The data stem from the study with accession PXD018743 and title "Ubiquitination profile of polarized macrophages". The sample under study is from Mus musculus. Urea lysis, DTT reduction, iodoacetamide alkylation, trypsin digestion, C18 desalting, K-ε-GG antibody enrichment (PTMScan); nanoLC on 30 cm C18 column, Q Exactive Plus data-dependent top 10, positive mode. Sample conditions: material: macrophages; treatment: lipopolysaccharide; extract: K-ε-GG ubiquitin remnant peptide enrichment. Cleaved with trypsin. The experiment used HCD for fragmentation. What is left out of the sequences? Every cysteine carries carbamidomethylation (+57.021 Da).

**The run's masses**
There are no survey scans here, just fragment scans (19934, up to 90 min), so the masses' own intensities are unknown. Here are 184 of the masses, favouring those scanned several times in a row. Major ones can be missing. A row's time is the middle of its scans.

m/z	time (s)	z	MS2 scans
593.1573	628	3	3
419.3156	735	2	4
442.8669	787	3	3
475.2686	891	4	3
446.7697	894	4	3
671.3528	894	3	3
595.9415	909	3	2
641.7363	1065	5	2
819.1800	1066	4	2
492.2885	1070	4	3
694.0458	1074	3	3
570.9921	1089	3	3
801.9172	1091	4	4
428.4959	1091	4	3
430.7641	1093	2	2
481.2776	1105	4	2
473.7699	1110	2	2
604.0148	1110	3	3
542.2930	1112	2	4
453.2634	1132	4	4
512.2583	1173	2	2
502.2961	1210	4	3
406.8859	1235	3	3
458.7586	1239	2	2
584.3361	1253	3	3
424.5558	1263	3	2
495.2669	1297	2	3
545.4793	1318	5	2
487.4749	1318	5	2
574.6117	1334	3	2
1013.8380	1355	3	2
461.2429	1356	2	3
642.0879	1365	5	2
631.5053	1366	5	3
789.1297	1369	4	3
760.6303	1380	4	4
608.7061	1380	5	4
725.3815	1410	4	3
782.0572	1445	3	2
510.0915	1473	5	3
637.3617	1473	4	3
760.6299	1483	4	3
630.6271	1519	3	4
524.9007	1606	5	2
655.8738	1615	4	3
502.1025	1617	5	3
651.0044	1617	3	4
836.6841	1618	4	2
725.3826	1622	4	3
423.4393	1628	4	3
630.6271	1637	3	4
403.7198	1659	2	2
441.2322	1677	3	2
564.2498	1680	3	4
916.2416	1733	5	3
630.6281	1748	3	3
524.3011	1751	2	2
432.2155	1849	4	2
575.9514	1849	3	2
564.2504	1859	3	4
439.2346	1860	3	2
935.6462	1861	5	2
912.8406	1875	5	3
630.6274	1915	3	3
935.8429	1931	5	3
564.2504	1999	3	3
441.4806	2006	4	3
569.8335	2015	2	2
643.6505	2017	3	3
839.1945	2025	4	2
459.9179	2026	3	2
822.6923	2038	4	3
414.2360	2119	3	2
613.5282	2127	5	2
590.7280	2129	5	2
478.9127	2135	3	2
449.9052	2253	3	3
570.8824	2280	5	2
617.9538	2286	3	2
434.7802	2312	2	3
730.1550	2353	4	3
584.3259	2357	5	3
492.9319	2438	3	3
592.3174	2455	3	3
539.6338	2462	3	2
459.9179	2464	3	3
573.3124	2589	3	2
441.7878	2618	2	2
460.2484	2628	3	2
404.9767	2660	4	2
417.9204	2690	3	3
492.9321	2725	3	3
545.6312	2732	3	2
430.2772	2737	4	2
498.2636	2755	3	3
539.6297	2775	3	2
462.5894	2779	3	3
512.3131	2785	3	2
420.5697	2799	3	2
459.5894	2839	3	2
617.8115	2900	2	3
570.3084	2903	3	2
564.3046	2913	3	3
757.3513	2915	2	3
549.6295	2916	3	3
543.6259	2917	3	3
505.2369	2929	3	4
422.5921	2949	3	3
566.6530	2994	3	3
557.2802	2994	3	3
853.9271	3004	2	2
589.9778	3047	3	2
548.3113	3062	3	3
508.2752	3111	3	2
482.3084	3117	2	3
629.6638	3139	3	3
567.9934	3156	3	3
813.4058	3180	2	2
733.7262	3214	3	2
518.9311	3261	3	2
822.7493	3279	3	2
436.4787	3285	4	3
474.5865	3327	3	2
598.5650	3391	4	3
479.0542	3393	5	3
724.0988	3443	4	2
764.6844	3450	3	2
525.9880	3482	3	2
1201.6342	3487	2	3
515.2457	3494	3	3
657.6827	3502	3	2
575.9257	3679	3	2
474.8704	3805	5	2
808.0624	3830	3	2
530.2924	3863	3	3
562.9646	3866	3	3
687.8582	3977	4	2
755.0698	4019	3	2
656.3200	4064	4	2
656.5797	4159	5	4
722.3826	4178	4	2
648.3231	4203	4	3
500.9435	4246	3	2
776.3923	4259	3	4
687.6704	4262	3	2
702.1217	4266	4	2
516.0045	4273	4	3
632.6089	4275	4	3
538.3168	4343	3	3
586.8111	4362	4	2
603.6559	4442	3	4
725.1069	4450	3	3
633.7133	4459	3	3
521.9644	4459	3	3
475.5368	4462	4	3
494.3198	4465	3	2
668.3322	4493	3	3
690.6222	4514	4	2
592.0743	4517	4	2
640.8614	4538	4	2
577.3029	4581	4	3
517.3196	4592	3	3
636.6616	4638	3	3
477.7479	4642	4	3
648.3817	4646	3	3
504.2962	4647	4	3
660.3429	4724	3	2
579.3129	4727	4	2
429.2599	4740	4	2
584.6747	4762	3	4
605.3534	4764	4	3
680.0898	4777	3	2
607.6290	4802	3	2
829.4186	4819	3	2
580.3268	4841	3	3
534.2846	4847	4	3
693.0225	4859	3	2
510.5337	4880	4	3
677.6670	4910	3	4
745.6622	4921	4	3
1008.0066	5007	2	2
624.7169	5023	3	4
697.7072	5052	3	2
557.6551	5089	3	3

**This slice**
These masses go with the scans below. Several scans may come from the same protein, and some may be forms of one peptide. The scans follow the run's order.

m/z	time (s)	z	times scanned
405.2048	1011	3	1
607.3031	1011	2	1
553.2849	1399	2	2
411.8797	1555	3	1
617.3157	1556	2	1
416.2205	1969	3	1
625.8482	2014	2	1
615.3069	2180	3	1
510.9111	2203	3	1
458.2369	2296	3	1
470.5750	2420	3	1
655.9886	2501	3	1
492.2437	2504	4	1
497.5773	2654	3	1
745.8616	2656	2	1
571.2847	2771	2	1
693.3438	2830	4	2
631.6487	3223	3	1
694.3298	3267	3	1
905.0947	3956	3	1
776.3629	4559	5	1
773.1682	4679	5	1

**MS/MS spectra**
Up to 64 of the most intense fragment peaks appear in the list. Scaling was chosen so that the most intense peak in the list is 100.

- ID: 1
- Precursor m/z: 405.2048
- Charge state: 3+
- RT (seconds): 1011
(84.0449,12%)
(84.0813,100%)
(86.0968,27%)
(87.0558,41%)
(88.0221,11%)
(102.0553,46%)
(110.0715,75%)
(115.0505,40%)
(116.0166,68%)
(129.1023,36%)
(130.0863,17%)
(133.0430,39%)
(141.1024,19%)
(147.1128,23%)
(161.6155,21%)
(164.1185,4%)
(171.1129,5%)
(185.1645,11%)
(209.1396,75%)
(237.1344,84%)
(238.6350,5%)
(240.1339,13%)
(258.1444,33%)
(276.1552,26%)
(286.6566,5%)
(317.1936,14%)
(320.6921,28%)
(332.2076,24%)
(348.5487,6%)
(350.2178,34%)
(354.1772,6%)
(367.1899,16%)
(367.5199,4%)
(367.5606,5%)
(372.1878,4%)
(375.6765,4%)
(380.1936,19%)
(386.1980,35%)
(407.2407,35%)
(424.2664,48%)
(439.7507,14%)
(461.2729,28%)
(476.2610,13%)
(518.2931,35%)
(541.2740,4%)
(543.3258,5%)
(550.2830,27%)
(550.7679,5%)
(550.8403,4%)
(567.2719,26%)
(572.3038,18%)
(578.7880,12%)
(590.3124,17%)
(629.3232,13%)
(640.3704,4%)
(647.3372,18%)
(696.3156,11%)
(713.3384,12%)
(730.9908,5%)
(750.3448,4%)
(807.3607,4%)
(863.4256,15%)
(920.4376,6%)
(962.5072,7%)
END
Match: HVIGCEK(+114.04)EK
Probability: 99%
Other contenders: none close
From: Schlafen family member 5 (Slfn5, Q8CBA2)
Matched peaks:
E-H2O immonium 84.0449
K-NH3 immonium 84.0813
L/I immonium 86.0968
E immonium 102.0553
H immonium 110.0715
y1-H2O 129.1023
y1-NH3 130.0863
C(cam) immonium 133.0430
y1 147.1128
a2 209.1396
b2 237.1344
y2-H2O 258.1444
y2 276.1552
b3-H2O 332.2076
b3 350.2178
b4 407.2407
y3 518.2931
b5 567.2719
y4-H2O 629.3232
y4 647.3372
b6 696.3156
y5 807.3607
b7-H2O 920.4376

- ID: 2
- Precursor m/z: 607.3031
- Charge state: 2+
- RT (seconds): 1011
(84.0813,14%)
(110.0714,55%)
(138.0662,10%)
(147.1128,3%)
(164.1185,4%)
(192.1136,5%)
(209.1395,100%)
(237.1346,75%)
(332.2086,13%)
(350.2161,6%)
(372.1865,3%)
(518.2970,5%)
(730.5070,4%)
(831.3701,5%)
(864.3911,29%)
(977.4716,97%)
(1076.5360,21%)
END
Same neutral mass as scan 1, at another charge and at about the same time. The peaks in common include that scan's b2, b3, y1 and y3.
Match: HVIGCEK(+114.04)EK
Probability: 95%
Other contenders: none close
From: Schlafen family member 5 (Slfn5, Q8CBA2)
Matched peaks:
K-NH3 immonium 84.0813
H immonium 110.0714
y1 147.1128
a2 209.1395
b2 237.1346
b3-H2O 332.2086
b3 350.2161
int(EK(+114.04)) 372.1865
y3 518.2970
y6 864.3911
y7 977.4716
y8 1076.5360

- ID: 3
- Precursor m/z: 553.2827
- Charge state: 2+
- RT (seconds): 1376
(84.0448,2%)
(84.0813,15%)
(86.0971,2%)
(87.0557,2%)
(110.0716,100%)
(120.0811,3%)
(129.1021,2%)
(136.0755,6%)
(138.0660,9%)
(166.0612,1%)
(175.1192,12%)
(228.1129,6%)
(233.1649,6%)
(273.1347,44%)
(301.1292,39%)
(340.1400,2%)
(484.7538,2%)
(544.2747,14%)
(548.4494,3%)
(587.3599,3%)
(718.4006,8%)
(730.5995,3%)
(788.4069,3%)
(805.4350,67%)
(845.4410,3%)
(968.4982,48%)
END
Match: HYSMK(+114.04)VAR
Probability: 99%
Other contenders: none close
From: Schlafen family member 5 (Slfn5, Q8CBA2)
Matched peaks:
H immonium 110.0716
Y immonium 136.0755
y1 175.1192
a2 273.1347
b2 301.1292
y7^2 484.7538
precursor-H2O^2 544.2747
y4 587.3599
y5 718.4006
y6-NH3 788.4069
y6 805.4350
y7 968.4982

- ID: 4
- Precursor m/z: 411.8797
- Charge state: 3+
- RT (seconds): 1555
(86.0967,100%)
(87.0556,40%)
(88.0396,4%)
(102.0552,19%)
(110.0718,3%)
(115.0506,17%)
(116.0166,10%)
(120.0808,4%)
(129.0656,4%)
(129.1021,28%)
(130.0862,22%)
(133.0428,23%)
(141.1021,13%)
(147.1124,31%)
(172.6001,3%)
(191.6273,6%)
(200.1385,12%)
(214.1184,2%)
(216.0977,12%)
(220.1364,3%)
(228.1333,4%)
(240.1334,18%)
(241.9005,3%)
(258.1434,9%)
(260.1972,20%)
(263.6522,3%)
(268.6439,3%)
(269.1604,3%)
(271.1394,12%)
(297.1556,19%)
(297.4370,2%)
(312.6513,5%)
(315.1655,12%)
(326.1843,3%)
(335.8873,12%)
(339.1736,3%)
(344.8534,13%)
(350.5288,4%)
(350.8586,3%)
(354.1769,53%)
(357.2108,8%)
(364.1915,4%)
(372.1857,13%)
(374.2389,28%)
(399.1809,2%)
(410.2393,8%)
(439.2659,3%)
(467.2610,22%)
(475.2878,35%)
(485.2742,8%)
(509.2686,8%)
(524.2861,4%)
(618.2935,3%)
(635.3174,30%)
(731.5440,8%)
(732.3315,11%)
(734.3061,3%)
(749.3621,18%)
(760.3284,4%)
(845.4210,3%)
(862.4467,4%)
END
Match: EK(+114.04)INCTNLK
Probability: 99%
Other contenders: none close
From: Schlafen family member 5 (Slfn5, Q8CBA2)
Matched peaks:
L/I immonium 86.0967
N immonium 87.0556
a1 102.0552
y1-H2O 129.1021
y1-NH3 130.0862
C(cam) immonium 133.0428
y1 147.1124
int(IN-CO) 200.1385
int(TN) 216.0977
int(IN) 228.1333
y2 260.1972
b2-H2O 354.1769
y3-NH3 357.2108
b2 372.1857
y3 374.2389
b3-H2O 467.2610
y4 475.2878
b3 485.2742
y5-NH3 618.2935
y5 635.3174
y6-NH3 732.3315
y6 749.3621
y7-NH3 845.4210
y7 862.4467

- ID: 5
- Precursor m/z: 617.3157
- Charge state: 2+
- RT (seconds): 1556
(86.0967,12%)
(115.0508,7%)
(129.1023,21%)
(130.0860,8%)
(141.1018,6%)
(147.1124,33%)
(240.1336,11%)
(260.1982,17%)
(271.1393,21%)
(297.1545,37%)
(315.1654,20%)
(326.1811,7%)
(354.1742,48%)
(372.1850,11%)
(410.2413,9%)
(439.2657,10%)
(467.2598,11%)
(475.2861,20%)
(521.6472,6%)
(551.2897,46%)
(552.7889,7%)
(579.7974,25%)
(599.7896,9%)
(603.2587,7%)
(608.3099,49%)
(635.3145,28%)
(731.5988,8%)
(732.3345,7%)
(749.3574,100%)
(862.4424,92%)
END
The same neutral mass as scan 4, at another charge and at about the same time. Shared peaks include that scan's b2, y1, y2, y4, y5, y6 and y7.
Match: EK(+114.04)INCTNLK
Probability: 99%
Other contenders: none close
From: Schlafen family member 5 (Slfn5, Q8CBA2)
Matched peaks:
L/I immonium 86.0967
y1-H2O 129.1023
y1-NH3 130.0860
y1 147.1124
y2 260.1982
b2-H2O 354.1742
b2 372.1850
b3-H2O 467.2598
y4 475.2861
y8^2 552.7889
precursor-H2O^2 608.3099
y5 635.3145
y6-NH3 732.3345
y6 749.3574
y7 862.4424

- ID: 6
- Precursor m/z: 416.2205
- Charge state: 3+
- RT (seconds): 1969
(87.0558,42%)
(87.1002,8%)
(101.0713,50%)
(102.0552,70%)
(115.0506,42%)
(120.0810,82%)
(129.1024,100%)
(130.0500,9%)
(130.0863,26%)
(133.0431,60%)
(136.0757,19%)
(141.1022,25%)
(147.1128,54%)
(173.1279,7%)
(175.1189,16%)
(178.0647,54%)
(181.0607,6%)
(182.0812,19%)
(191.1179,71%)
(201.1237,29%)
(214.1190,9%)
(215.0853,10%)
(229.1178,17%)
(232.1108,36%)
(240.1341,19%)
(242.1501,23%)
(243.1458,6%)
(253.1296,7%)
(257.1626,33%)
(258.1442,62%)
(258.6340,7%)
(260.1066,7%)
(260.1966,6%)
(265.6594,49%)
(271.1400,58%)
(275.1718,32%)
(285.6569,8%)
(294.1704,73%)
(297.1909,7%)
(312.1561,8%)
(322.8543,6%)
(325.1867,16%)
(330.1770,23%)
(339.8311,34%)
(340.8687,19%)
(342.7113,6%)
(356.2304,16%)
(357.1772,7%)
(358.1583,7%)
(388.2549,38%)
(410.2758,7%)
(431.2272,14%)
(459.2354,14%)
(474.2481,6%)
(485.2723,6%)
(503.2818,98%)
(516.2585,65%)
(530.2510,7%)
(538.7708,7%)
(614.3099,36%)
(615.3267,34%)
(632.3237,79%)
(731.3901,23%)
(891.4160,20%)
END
Match: LK(+114.04)CVEDLQK
Probability: 99%
Other contenders: none close
From: Schlafen family member 5 (Slfn5, Q8CBA2)
Matched peaks:
Q immonium 101.0713
E immonium 102.0552
y1-H2O 129.1024
y1-NH3 130.0863
C(cam) immonium 133.0431
y1 147.1128
y2-H2O 257.1626
y2-NH3 258.1442
b3^2 258.6340
y2 275.1718
b2 356.2304
int(DLQ) 357.1772
int(EDL) 358.1583
y3 388.2549
y4-H2O 485.2723
y4 503.2818
b3 516.2585
y5-H2O 614.3099
b4 615.3267
y5 632.3237
y6 731.3901
y7 891.4160

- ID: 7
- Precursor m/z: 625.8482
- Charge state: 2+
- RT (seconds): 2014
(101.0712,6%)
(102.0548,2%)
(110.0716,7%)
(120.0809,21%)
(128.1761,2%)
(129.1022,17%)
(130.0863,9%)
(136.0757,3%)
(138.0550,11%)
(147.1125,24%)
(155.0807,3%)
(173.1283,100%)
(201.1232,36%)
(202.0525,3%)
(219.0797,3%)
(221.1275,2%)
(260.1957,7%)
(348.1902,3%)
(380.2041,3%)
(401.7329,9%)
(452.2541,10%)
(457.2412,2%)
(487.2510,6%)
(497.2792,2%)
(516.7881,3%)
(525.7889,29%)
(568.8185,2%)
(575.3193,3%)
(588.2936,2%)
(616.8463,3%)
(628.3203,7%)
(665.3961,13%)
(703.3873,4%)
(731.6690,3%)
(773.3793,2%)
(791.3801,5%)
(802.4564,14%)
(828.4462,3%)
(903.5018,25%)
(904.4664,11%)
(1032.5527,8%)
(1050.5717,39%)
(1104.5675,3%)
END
Match: TVFTHK(+114.04)YLK
Probability: 99%
Other contenders: none close
From: Schlafen family member 5 (Slfn5, Q8CBA2)
Matched peaks:
H immonium 110.0716
F immonium 120.0809
y1-H2O 129.1022
y1-NH3 130.0863
Y immonium 136.0757
y1 147.1125
a2 173.1283
b2 201.1232
y2 260.1957
b3 348.1902
int(HK(+114.04)) 380.2041
y5^2 401.7329
y6^2 452.2541
b7-H2O^2 487.2510
y7-H2O^2 516.7881
y7^2 525.7889
y8^2 575.3193
precursor-H2O^2 616.8463
int(FTHK(+114.04)) 628.3203
y4 665.3961
y5 802.4564
y6 903.5018
y7-H2O 1032.5527
y7 1050.5717

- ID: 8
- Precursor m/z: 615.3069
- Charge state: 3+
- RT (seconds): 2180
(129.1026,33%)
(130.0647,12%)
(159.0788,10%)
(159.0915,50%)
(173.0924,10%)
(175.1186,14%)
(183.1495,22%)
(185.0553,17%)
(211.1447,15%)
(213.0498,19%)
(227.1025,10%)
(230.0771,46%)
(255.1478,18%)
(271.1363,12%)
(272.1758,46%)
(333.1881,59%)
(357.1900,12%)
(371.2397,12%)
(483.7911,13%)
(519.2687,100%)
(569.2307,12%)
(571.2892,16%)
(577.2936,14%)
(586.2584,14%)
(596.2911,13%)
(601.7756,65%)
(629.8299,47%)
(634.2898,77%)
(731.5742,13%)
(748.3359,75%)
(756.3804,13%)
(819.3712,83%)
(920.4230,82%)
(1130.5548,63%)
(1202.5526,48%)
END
Match: DNNK(+114.04)KPLTANDWASR
Probability: 98%
Other contenders: none close
From: Schlafen family member 5 (Slfn5, Q8CBA2)
Matched peaks:
W immonium 159.0915
int(TA) 173.0924
y1 175.1186
int(PL-CO) 183.1495
int(PL) 211.1447
b2-NH3 213.0498
b2 230.0771
y3 333.1881
int(NK(+114.04)) 357.1900
int(K(+114.04)K) 371.2397
y4 519.2687
b4-NH3 569.2307
b4 586.2584
y11^2 629.8299
y5 634.2898
y6 748.3359
y7 819.3712
y8 920.4230
y10 1130.5548

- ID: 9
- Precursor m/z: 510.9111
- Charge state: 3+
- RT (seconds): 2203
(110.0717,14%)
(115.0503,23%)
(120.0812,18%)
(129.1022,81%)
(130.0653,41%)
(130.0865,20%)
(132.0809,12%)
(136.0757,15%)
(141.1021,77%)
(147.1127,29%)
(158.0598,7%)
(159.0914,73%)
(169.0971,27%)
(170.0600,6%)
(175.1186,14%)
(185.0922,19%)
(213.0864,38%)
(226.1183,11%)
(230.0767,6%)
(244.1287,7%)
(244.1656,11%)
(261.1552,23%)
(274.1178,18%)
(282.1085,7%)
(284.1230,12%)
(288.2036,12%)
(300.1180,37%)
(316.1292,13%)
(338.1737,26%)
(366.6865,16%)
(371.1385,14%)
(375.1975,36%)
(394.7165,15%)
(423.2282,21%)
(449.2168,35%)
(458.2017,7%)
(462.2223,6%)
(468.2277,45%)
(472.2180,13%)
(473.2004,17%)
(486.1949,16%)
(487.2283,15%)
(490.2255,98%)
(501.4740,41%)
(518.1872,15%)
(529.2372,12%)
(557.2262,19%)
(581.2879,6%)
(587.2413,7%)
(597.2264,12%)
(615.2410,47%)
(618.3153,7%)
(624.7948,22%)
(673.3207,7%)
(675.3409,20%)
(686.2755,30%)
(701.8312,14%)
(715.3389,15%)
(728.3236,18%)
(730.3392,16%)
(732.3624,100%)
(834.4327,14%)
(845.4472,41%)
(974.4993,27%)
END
Match: APDSWEIK(+114.04)DNNK
Probability: 99%
Other contenders: none close
From: Schlafen family member 5 (Slfn5, Q8CBA2)
Matched peaks:
y1-H2O 129.1022
y1-NH3 130.0865
a2 141.1021
y1 147.1127
W immonium 159.0914
b2 169.0971
int(PD-CO) 185.0922
int(PD) 213.0864
int(DN) 230.0767
y2-NH3 244.1287
y2 261.1552
int(SW) 274.1178
int(PDS-H2O) 282.1085
b3 284.1230
int(PDS) 300.1180
int(WE) 316.1292
y5^2 366.6865
y3 375.1975
y6^2 423.2282
y4-H2O 472.2180
y4-NH3 473.2004
int(PDSW) 486.1949
y11^3 487.2283
y4 490.2255
int(DSWE) 518.1872
int(PDSWE) 615.2410
b6 686.2755
y5-NH3 715.3389
int(PDSWEI) 728.3236
y11^2 730.3392
y5 732.3624
y6 845.4472
y7 974.4993

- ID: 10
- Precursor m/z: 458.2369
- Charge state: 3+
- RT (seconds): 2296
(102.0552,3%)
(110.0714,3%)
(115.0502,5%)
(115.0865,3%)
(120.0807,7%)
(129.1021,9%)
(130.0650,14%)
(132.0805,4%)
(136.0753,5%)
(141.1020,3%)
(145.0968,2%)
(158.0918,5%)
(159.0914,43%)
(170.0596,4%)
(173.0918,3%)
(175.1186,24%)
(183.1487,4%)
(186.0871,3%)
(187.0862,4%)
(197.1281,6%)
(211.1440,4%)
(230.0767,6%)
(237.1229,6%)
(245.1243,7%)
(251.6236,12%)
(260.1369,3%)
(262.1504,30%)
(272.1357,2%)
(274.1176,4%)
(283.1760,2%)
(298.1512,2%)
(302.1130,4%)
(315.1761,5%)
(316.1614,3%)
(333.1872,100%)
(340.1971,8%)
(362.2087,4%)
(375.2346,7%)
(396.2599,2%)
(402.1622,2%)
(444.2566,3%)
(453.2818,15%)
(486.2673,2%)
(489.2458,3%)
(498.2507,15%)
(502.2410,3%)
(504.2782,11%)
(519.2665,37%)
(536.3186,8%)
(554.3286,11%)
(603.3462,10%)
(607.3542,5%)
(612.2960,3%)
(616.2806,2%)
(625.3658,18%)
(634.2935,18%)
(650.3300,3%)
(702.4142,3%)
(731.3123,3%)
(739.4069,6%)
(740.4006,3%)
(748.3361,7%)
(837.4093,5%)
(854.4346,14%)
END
Against scan 8, the neutral mass is about 471.21 Da lighter. Recurring here: scan 8's y1, y3, y4, y5 and y6.
Match: K(+114.04)PLTANDWASR
Probability: 99%
Other contenders: none close
From: Schlafen family member 5 (Slfn5, Q8CBA2)
Matched peaks:
int(TA-CO) 145.0968
y1-NH3 158.0918
W immonium 159.0914
int(TA) 173.0918
y1 175.1186
int(PL-CO) 183.1487
int(AN) 186.0871
int(PL) 211.1440
int(ND) 230.0767
y2-NH3 245.1243
y4-NH3^2 251.6236
y4^2 260.1369
y2 262.1504
int(DW-CO) 274.1176
int(DW) 302.1130
y3-H2O 315.1761
y3-NH3 316.1614
y3 333.1872
b2 340.1971
int(TAND) 402.1622
b3 453.2818
y4-NH3 502.2410
y4 519.2665
b4-H2O 536.3186
b4 554.3286
b5-H2O 607.3542
int(PLTAND) 612.2960
y5-H2O 616.2806
b5 625.3658
y5 634.2935
y6-NH3 731.3123
b6 739.4069
y6 748.3361
b7-NH3 837.4093
b7 854.4346

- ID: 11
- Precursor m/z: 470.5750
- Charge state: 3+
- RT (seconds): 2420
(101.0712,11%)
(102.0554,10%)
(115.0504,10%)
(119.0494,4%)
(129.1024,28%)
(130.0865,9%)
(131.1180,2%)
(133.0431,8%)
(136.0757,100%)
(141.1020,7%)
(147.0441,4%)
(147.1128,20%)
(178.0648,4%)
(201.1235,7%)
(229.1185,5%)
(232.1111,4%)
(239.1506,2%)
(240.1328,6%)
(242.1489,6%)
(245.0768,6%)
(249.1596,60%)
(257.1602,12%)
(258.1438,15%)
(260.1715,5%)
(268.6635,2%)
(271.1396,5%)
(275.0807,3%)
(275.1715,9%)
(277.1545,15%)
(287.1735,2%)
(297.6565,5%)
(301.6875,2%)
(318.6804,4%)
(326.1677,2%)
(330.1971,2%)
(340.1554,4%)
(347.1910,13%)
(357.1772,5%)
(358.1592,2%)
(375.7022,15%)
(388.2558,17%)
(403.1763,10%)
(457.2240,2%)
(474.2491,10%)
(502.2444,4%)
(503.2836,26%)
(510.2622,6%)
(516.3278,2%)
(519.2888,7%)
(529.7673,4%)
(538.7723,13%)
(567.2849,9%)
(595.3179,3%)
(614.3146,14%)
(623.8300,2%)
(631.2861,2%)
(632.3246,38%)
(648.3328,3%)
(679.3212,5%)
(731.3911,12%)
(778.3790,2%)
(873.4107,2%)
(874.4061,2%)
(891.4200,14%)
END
Relative to scan 6, this peptide measures about 163.06 Da heavier. Shared peaks include that scan's y1, y2, y3, y4, y5, y6 and y7. Moved by the same mass: scan 6's b2 to 519.2888 (b3 here), b3 to 679.3212 (b4 here), b4 to 778.3790 (b5 here).
Match: YLK(+114.04)CVEDLQK
Probability: 99%
Other contenders: none close
From: Schlafen family member 5 (Slfn5, Q8CBA2)
Matched peaks:
Q immonium 101.0712
E immonium 102.0554
y1-H2O 129.1024
y1-NH3 130.0865
C(cam) immonium 133.0431
Y immonium 136.0757
y1 147.1128
int(VE-CO) 201.1235
int(VE) 229.1185
int(LQ) 242.1489
int(ED) 245.0768
a2 249.1596
y2-H2O 257.1602
y2-NH3 258.1438
y2 275.1715
b2 277.1545
int(DLQ) 357.1772
int(EDL) 358.1592
y3 388.2558
int(K(+114.04)C) 403.1763
int(K(+114.04)CV) 502.2444
y4 503.2836
b3 519.2888
y8^2 567.2849
y5-H2O 614.3146
y9^2 623.8300
int(K(+114.04)CVE) 631.2861
y5 632.3246
b4 679.3212
y6 731.3911
b5 778.3790
y7-H2O 873.4107
y7-NH3 874.4061
y7 891.4200

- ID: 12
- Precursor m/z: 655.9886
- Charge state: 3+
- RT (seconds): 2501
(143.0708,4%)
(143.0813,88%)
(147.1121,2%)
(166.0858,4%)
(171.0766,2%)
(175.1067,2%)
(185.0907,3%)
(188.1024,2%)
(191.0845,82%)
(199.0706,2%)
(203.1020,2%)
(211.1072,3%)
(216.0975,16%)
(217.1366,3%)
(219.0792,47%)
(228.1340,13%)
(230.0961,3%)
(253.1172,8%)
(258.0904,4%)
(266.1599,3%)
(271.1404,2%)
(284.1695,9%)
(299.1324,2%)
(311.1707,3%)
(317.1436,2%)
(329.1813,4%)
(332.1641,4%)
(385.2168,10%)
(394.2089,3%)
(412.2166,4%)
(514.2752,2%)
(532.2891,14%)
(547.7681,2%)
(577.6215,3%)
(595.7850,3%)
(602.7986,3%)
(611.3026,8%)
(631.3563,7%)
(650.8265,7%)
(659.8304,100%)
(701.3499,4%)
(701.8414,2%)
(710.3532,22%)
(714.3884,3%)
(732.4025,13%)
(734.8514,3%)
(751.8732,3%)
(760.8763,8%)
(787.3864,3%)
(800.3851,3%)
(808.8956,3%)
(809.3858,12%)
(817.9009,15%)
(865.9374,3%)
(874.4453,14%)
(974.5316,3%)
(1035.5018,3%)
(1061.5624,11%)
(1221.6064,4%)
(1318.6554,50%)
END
Match: SMLNTTPCSK(+114.04)TVFTHK
Probability: 99%
Other contenders: none close
From: Schlafen family member 5 (Slfn5, Q8CBA2)
Matched peaks:
y1 147.1121
int(TT-CO) 175.1067
int(TT-H2O) 185.0907
int(NT-CO) 188.1024
a2 191.0845
int(TT) 203.1020
int(NT) 216.0975
b2 219.0792
int(LN) 228.1340
int(PC-CO) 230.0961
int(PC) 258.0904
y2-H2O 266.1599
y2 284.1695
int(NTT-H2O) 299.1324
int(LNT-H2O) 311.1707
int(NTT) 317.1436
int(LNT) 329.1813
b3 332.1641
y3 385.2168
y4-H2O 514.2752
y4 532.2891
y9-NH3^2 602.7986
y9^2 611.3026
y5 631.3563
y10-H2O^2 650.8265
y10^2 659.8304
y11-H2O^2 701.3499
y11-NH3^2 701.8414
y11^2 710.3532
y6-H2O 714.3884
y6 732.4025
y12-H2O^2 751.8732
y12^2 760.8763
y13-H2O^2 808.8956
y13-NH3^2 809.3858
y13^2 817.9009
y14-NH3^2 865.9374
y14^2 874.4453
y7 974.5316
y8 1061.5624
y9 1221.6064
y10 1318.6554

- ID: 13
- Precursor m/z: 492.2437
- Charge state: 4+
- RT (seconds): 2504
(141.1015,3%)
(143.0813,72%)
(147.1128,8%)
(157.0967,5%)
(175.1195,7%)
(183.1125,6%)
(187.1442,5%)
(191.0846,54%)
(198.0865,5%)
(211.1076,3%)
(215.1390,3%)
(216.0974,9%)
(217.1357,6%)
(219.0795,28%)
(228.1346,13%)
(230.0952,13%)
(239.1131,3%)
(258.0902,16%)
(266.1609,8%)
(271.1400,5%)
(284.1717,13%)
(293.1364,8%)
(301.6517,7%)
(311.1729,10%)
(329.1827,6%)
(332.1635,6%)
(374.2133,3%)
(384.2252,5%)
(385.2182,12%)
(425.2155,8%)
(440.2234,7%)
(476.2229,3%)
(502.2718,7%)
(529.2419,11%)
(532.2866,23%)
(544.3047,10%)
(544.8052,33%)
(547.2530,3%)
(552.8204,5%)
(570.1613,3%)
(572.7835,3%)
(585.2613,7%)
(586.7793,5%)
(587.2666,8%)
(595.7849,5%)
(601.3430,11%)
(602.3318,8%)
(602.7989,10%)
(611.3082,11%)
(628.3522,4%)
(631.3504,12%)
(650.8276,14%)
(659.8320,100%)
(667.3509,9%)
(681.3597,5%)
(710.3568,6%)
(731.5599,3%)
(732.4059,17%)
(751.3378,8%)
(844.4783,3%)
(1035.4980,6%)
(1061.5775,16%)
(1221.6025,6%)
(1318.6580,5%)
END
Same neutral mass as scan 12, in a different charge state and at about the same time. Recurring here: that scan's y5, y6, y8, y9, y9^2, y10, y10^2 and y11^2.
Match: SMLNTTPCSK(+114.04)TVFTHK
Probability: 99%
Other contenders: none close
From: Schlafen family member 5 (Slfn5, Q8CBA2)
Matched peaks:
y1 147.1128
a2 191.0846
int(NT-H2O) 198.0865
int(NT) 216.0974
b2 219.0795
int(LN) 228.1346
int(PC-CO) 230.0952
int(TH) 239.1131
int(PC) 258.0902
y2-H2O 266.1609
y2 284.1717
int(LNT-H2O) 311.1729
int(LNT) 329.1827
b3 332.1635
y3 385.2182
y10^3 440.2234
b5-H2O 529.2419
y4 532.2866
b5 547.2530
y9^2 611.3082
y5 631.3504
y10-H2O^2 650.8276
y10^2 659.8320
y11^2 710.3568
y6 732.4059
y8 1061.5775
y9 1221.6025
y10 1318.6580

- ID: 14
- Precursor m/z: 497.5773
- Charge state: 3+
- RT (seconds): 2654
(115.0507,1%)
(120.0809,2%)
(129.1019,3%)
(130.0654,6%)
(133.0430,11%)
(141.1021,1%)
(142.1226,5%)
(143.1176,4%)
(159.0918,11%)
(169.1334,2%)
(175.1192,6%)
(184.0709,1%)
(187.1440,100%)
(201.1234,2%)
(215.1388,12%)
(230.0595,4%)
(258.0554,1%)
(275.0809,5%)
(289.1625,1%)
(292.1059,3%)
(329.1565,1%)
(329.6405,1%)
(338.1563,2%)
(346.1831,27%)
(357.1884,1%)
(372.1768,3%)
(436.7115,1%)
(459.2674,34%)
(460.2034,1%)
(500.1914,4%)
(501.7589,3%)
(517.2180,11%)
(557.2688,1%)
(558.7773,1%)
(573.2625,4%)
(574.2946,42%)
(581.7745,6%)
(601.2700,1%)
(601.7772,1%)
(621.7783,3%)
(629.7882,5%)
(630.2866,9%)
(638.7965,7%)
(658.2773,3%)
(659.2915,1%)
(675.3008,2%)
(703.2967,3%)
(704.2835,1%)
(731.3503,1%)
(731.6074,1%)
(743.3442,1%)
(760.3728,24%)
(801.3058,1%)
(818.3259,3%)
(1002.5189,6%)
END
Match: TICNK(+114.04)WDLGNR
Probability: 99%
Other contenders: none close
From: Schlafen family member 5 (Slfn5, Q8CBA2)
Matched peaks:
C(cam) immonium 133.0430
W immonium 159.0918
y1 175.1192
a2 187.1440
b2 215.1388
int(CN) 275.0809
y2 289.1625
y3-NH3 329.1565
y3 346.1831
int(NK(+114.04)) 357.1884
y6-NH3^2 372.1768
y4 459.2674
y7^2 501.7589
int(CNK(+114.04)) 517.2180
y5-NH3 557.2688
y8^2 558.7773
y5 574.2946
y9-H2O^2 629.7882
y9-NH3^2 630.2866
y9^2 638.7965
int(CNK(+114.04)W) 703.2967
b5 731.3503
y6-NH3 743.3442
y6 760.3728
y7 1002.5189

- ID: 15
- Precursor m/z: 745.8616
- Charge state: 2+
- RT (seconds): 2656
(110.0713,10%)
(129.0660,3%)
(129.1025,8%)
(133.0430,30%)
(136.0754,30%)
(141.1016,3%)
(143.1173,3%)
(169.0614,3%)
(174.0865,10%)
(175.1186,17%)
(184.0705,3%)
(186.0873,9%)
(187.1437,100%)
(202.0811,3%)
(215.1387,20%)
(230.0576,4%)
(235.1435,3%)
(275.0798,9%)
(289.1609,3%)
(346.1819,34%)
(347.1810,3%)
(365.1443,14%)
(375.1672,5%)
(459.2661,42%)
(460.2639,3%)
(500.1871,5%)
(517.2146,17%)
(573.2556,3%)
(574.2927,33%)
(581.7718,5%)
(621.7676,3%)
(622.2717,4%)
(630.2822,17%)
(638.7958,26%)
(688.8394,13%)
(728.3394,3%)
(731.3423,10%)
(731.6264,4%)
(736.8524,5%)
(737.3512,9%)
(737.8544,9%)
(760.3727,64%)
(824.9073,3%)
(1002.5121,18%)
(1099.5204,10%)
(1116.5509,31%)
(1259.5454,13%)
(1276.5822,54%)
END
The same neutral mass as scan 14, at another charge and at about the same time. The peaks in common include scan 14's y1, y2, y3, y4, y5, y6, y7 and y9^2.
Match: TICNK(+114.04)WDLGNR
Probability: 99%
Other contenders: none close
From: Schlafen family member 5 (Slfn5, Q8CBA2)
Matched peaks:
C(cam) immonium 133.0430
y1 175.1186
a2 187.1437
b2 215.1387
int(CN) 275.0798
y2 289.1609
y3 346.1819
b3 375.1672
y4 459.2661
int(CNK(+114.04)) 517.2146
y5 574.2927
y9-NH3^2 630.2822
y9^2 638.7958
b5 731.3423
precursor-H2O^2 736.8524
precursor-NH3^2 737.3512
precursor-NH3^2 isotope 737.8544
y6 760.3727
y7 1002.5121
y8-NH3 1099.5204
y8 1116.5509
y9-NH3 1259.5454
y9 1276.5822

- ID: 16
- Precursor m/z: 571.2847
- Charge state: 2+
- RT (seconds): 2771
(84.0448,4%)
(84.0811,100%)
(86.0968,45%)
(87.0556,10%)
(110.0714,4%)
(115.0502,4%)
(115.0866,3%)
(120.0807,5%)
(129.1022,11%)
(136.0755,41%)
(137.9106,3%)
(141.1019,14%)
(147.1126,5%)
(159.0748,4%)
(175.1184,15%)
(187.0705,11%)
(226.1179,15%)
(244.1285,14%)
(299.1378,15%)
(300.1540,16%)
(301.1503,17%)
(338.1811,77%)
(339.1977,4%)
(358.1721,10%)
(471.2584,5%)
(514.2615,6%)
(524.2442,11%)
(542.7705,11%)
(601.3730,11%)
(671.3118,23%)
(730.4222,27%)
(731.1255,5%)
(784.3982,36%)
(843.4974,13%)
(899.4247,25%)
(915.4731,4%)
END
Match: K(+114.04)DLFADYR
Probability: 99%
Other contenders: none close
From: Schlafen family member 5 (Slfn5, Q8CBA2)
Matched peaks:
L/I immonium 86.0968
F immonium 120.0807
Y immonium 136.0755
int(AD-CO) 159.0748
y1 175.1184
int(AD) 187.0705
b4-NH3^2 301.1503
y2 338.1811
b2 358.1721
b3 471.2584
y4 524.2442
y5 671.3118
y6 784.3982
y7 899.4247

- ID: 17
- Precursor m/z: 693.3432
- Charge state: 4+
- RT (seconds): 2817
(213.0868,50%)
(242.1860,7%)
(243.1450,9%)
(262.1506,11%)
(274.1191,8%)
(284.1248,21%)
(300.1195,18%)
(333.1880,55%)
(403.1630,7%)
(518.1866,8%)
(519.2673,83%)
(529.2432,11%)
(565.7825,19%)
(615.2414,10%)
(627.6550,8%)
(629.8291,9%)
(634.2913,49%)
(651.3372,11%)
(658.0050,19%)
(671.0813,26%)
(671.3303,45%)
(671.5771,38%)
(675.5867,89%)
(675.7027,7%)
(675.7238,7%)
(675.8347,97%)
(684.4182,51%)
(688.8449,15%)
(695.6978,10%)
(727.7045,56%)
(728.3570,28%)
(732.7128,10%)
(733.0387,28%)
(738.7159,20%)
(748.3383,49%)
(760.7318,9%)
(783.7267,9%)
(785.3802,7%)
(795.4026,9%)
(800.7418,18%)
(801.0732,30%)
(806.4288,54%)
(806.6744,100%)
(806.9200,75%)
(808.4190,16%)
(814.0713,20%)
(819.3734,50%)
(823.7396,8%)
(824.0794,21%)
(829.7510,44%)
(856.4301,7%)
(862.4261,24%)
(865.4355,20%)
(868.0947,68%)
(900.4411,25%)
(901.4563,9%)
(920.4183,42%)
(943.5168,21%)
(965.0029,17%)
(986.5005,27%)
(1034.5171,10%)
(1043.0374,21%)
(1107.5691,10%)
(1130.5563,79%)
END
Against scan 8, the neutral mass is about 926.44 Da heavier. The peaks in common include that scan's y3, y4, y5, y6, y7, y8, y10 and y11^2.
Match: APDSWEIK(+114.04)DNNKKPLTANDWASR
Probability: 95%
Other contenders: none close
From: Schlafen family member 5 (Slfn5, Q8CBA2)
Matched peaks:
int(PD) 213.0868
int(NK) 243.1450
y2 262.1506
int(SW) 274.1191
b3 284.1248
int(PDS) 300.1195
y3 333.1880
int(SWE) 403.1630
int(DSWE) 518.1866
y4 519.2673
y10^2 565.7825
int(PDSWE) 615.2414
y11^2 629.8291
y5 634.2913
b16^3 651.3372
y16^3 658.0050
y22^4 675.5867
y22^4 isotope 675.8347
precursor-H2O^4 688.8449
y17^3 695.6978
y18^3 738.7159
y6 748.3383
y19^3 800.7418
y19^3 isotope 801.0732
y7 819.3734
y20^3 829.7510
y15-H2O^2 856.4301
y15^2 865.4355
y21^3 868.0947
y22^3 900.4411
y8 920.4183
y16^2 986.5005
y17^2 1043.0374
y18^2 1107.5691
y10 1130.5563

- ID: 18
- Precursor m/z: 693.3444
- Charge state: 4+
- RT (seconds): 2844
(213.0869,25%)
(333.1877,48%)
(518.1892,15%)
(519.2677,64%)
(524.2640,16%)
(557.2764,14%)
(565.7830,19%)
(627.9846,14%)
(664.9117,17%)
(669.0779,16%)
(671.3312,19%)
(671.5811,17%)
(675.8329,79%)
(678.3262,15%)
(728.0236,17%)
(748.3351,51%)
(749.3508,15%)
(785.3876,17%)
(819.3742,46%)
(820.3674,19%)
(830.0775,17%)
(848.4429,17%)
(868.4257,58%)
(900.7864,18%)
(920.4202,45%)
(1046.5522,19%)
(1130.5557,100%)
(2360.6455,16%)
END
Match: APDSWEIK(+114.04)DNNKKPLTANDWASR
Probability: 30%
Other contenders: APDSWEIKDNNK(+114.04)KPLTANDWASR (30%); APDSWEIKDNNKK(+114.04)PLTANDWASR (25%)
From: Schlafen family member 5 (Slfn5, Q8CBA2)
Matched peaks, assuming the first:
int(PD) 213.0869
y3 333.1877
int(DSWE) 518.1892
y4 519.2677
y10^2 565.7830
y6 748.3351
y7 819.3742
y8 920.4202
y10 1130.5557

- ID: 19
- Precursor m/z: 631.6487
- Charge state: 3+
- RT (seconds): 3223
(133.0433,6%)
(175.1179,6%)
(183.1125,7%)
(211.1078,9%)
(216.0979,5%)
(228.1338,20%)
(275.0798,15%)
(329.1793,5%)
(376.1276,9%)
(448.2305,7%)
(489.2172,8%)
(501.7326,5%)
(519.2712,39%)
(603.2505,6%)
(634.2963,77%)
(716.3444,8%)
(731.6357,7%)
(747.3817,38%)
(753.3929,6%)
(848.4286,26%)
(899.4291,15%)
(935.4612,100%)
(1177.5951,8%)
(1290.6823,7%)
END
Match: INCTNLK(+114.04)STIDACIR
Probability: 99%
Other contenders: none close
From: Schlafen family member 5 (Slfn5, Q8CBA2)
Matched peaks:
C(cam) immonium 133.0433
y1 175.1179
b2-NH3 211.1078
int(TN) 216.0979
b2 228.1338
int(NC) 275.0798
int(TNL) 329.1793
int(NCT) 376.1276
y3 448.2305
b4 489.2172
y4 519.2712
b5 603.2505
y5 634.2963
b6 716.3444
y6 747.3817
y12^2 753.3929
y7 848.4286
y8 935.4612
y9 1177.5951
y10 1290.6823

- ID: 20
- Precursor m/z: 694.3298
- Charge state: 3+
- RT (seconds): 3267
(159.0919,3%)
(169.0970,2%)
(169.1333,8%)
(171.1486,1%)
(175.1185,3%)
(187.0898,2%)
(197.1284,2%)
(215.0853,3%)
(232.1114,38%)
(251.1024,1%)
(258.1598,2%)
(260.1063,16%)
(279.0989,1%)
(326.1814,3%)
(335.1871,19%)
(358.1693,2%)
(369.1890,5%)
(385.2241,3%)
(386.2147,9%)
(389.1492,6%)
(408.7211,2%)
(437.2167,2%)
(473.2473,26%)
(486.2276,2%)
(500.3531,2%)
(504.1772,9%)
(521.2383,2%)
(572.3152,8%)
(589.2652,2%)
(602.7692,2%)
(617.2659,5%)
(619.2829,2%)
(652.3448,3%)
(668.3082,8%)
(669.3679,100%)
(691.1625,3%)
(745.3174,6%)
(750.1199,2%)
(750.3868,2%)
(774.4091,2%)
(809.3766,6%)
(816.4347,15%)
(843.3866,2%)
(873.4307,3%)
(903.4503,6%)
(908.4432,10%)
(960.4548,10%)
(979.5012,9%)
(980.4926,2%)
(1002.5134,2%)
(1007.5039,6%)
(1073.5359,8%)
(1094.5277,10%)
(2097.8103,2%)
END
Match: CVEDLQK(+114.04)DYFPVSPNR
Probability: 99%
Other contenders: none close
From: Schlafen family member 5 (Slfn5, Q8CBA2)
Matched peaks:
int(PV-CO) 169.1333
y1 175.1185
int(PV) 197.1284
a2 232.1114
int(DY-CO) 251.1024
b2 260.1063
int(DY) 279.0989
y6-H2O^2 326.1814
y6^2 335.1871
int(K(+114.04)D) 358.1693
y3-NH3 369.1890
y3 386.2147
b3 389.1492
y7^2 408.7211
y4 473.2473
int(QK(+114.04)D) 486.2276
b4 504.1772
int(K(+114.04)DY) 521.2383
y5 572.3152
a5 589.2652
b5 617.2659
y6-NH3 652.3448
int(K(+114.04)DYF) 668.3082
y6 669.3679
b6 745.3174
y7 816.4347
y8 979.5012
y9 1094.5277

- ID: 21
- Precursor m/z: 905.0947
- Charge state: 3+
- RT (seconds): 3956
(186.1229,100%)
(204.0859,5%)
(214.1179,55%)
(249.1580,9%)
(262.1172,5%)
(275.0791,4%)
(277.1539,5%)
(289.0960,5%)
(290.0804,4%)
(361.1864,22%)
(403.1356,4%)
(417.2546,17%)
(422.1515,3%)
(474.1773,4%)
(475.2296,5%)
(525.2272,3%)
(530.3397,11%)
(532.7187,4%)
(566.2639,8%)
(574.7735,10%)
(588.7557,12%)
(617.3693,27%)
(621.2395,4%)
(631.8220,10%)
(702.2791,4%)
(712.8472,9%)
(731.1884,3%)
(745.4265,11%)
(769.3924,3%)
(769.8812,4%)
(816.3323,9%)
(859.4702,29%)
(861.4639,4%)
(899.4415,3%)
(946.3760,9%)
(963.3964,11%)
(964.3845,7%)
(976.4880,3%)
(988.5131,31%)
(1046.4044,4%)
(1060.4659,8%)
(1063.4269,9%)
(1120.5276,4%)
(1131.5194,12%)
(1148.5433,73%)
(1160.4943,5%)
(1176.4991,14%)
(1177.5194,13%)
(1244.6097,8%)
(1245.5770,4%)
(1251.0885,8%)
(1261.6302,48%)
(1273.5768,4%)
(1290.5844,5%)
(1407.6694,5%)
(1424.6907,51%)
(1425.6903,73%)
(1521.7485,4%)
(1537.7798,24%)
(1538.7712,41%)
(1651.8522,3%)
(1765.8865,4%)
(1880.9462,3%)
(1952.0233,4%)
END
Match: NVFNCQADNILYICENQSLK(+114.04)R
Probability: 99%
Other contenders: none close
From: Schlafen family member 5 (Slfn5, Q8CBA2)
Matched peaks:
a2 186.1229
b2 214.1179
int(LY-CO) 249.1580
int(FN) 262.1172
int(NC) 275.0791
int(LY) 277.1539
int(CQ) 289.0960
int(CE) 290.0804
b3 361.1864
int(NCQ) 403.1356
y2 417.2546
int(NCQA) 474.1773
b4 475.2296
y3 530.3397
y8-NH3^2 566.2639
y8^2 574.7735
y4 617.3693
y10^2 712.8472
y5 745.4265
y11^2 769.3924
b7-H2O 816.3323
y6 859.4702
y7 988.5131
b9-NH3 1046.4044
b9 1063.4269
y8-NH3 1131.5194
y8 1148.5433
b10 1176.4991
y9-NH3 1244.6097
y9 1261.6302
y10-NH3 1407.6694
y10 1424.6907
y10 isotope 1425.6903
y11 1537.7798
y11 isotope 1538.7712

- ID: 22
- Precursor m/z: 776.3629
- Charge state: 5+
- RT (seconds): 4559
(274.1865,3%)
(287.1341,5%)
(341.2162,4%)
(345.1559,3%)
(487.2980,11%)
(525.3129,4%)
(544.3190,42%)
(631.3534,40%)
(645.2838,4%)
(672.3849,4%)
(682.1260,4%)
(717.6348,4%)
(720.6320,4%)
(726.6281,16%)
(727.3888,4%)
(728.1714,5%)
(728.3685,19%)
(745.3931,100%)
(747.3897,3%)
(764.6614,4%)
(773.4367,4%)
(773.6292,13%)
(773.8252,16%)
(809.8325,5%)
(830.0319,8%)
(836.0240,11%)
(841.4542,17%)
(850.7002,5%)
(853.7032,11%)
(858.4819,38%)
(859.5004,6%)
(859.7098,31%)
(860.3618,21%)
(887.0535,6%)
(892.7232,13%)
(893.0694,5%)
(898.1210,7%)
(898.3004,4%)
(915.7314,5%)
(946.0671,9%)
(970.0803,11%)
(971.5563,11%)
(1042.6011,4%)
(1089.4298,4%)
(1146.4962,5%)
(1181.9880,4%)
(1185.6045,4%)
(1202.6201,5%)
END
Match: QREEM(+15.99)DTTHCM(+15.99)K(+114.04)QNEIISQAVCALLNSGGGVVR
Probability: 90%
Other contenders: none close
From: Schlafen family member 5 (Slfn5, Q8CBA2)
Matched peaks:
y2 274.1865
int(SQA) 287.1341
int(LLN) 341.2162
int(CAL) 345.1559
y5 487.2980
y6 544.3190
y7 631.3534
b16^3 726.6281
y8-H2O 727.3888
y8-NH3 728.3685
y8 745.3931
b19^3 836.0240
y9-NH3 841.4542
y9 858.4819
b20^3 859.7098
b21^3 892.7232
b22^3 946.0671
y10 971.5563
y11 1042.6011
y12-NH3 1185.6045
y12 1202.6201

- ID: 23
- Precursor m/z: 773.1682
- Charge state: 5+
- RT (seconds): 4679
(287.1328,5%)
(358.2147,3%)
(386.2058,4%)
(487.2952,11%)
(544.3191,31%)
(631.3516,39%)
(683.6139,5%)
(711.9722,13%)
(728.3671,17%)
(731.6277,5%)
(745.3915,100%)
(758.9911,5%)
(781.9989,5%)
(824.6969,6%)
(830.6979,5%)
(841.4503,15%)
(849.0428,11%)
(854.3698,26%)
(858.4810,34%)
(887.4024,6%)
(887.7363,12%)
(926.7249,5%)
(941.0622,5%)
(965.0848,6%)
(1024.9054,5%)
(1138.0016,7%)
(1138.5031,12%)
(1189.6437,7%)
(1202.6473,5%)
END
Match: QREEM(+15.99)DTTHCMK(+114.04)QNEIISQAVCALLNSGGGVVR
Probability: 45%
Other contenders: QREEMDTTHCM(+15.99)K(+114.04)QNEIISQAVCALLNSGGGVVR (45%)
From: Schlafen family member 5 (Slfn5, Q8CBA2)
Matched peaks, assuming the first:
int(SQA) 287.1328
int(SQAV) 386.2058
y5 487.2952
y6 544.3191
y7 631.3516
b15^3 683.6139
y8-NH3 728.3671
y8 745.3915
b17^3 758.9911
b19^3 830.6979
y9-NH3 841.4503
b20^3 854.3698
y9 858.4810
b21^3 887.4024
b21^3 isotope 887.7363
b15^2 1024.9054
b17^2 1138.0016
b17^2 isotope 1138.5031
y12 1202.6473

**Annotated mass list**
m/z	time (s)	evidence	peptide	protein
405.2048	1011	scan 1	HVIGCEK(+114.04)EK	Slfn5
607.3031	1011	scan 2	HVIGCEK(+114.04)EK	Slfn5
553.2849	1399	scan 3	HYSMK(+114.04)VAR	Slfn5
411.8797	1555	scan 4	EK(+114.04)INCTNLK	Slfn5
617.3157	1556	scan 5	EK(+114.04)INCTNLK	Slfn5
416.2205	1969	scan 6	LK(+114.04)CVEDLQK	Slfn5
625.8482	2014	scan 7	TVFTHK(+114.04)YLK	Slfn5
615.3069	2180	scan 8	DNNK(+114.04)KPLTANDWASR	Slfn5
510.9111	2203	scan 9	APDSWEIK(+114.04)DNNK	Slfn5
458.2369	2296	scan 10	K(+114.04)PLTANDWASR	Slfn5
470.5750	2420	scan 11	YLK(+114.04)CVEDLQK	Slfn5
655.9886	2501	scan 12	SMLNTTPCSK(+114.04)TVFTHK	Slfn5
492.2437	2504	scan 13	SMLNTTPCSK(+114.04)TVFTHK	Slfn5
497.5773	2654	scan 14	TICNK(+114.04)WDLGNR	Slfn5
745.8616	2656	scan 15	TICNK(+114.04)WDLGNR	Slfn5
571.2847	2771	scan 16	K(+114.04)DLFADYR	Slfn5
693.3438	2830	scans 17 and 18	APDSWEIK(+114.04)DNNKKPLTANDWASR	Slfn5
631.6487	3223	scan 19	INCTNLK(+114.04)STIDACIR	Slfn5
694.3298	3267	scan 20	CVEDLQK(+114.04)DYFPVSPNR	Slfn5
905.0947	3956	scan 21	NVFNCQADNILYICENQSLK(+114.04)R	Slfn5
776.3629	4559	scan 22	QREEM(+15.99)DTTHCM(+15.99)K(+114.04)QNEIISQAVCALLNSGGGVVR	Slfn5
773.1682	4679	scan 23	QREEM(+15.99)DTTHCMK(+114.04)QNEIISQAVCALLNSGGGVVR (site uncertain)	Slfn5

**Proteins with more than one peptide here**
- Scans 1, 2, 3, 4, 5, 6, 7, 8, 9, 10, 11, 12, 13, 14, 15, 16, 17, 18, 19, 20, 21, 22 and 23: 17 peptides of Schlafen family member 5 (Slfn5, Q8CBA2). These scans cover residues 27-59, 233-256, 305-327, 346-380, 390-397, 450-468 and 593-613 of its 884 residues.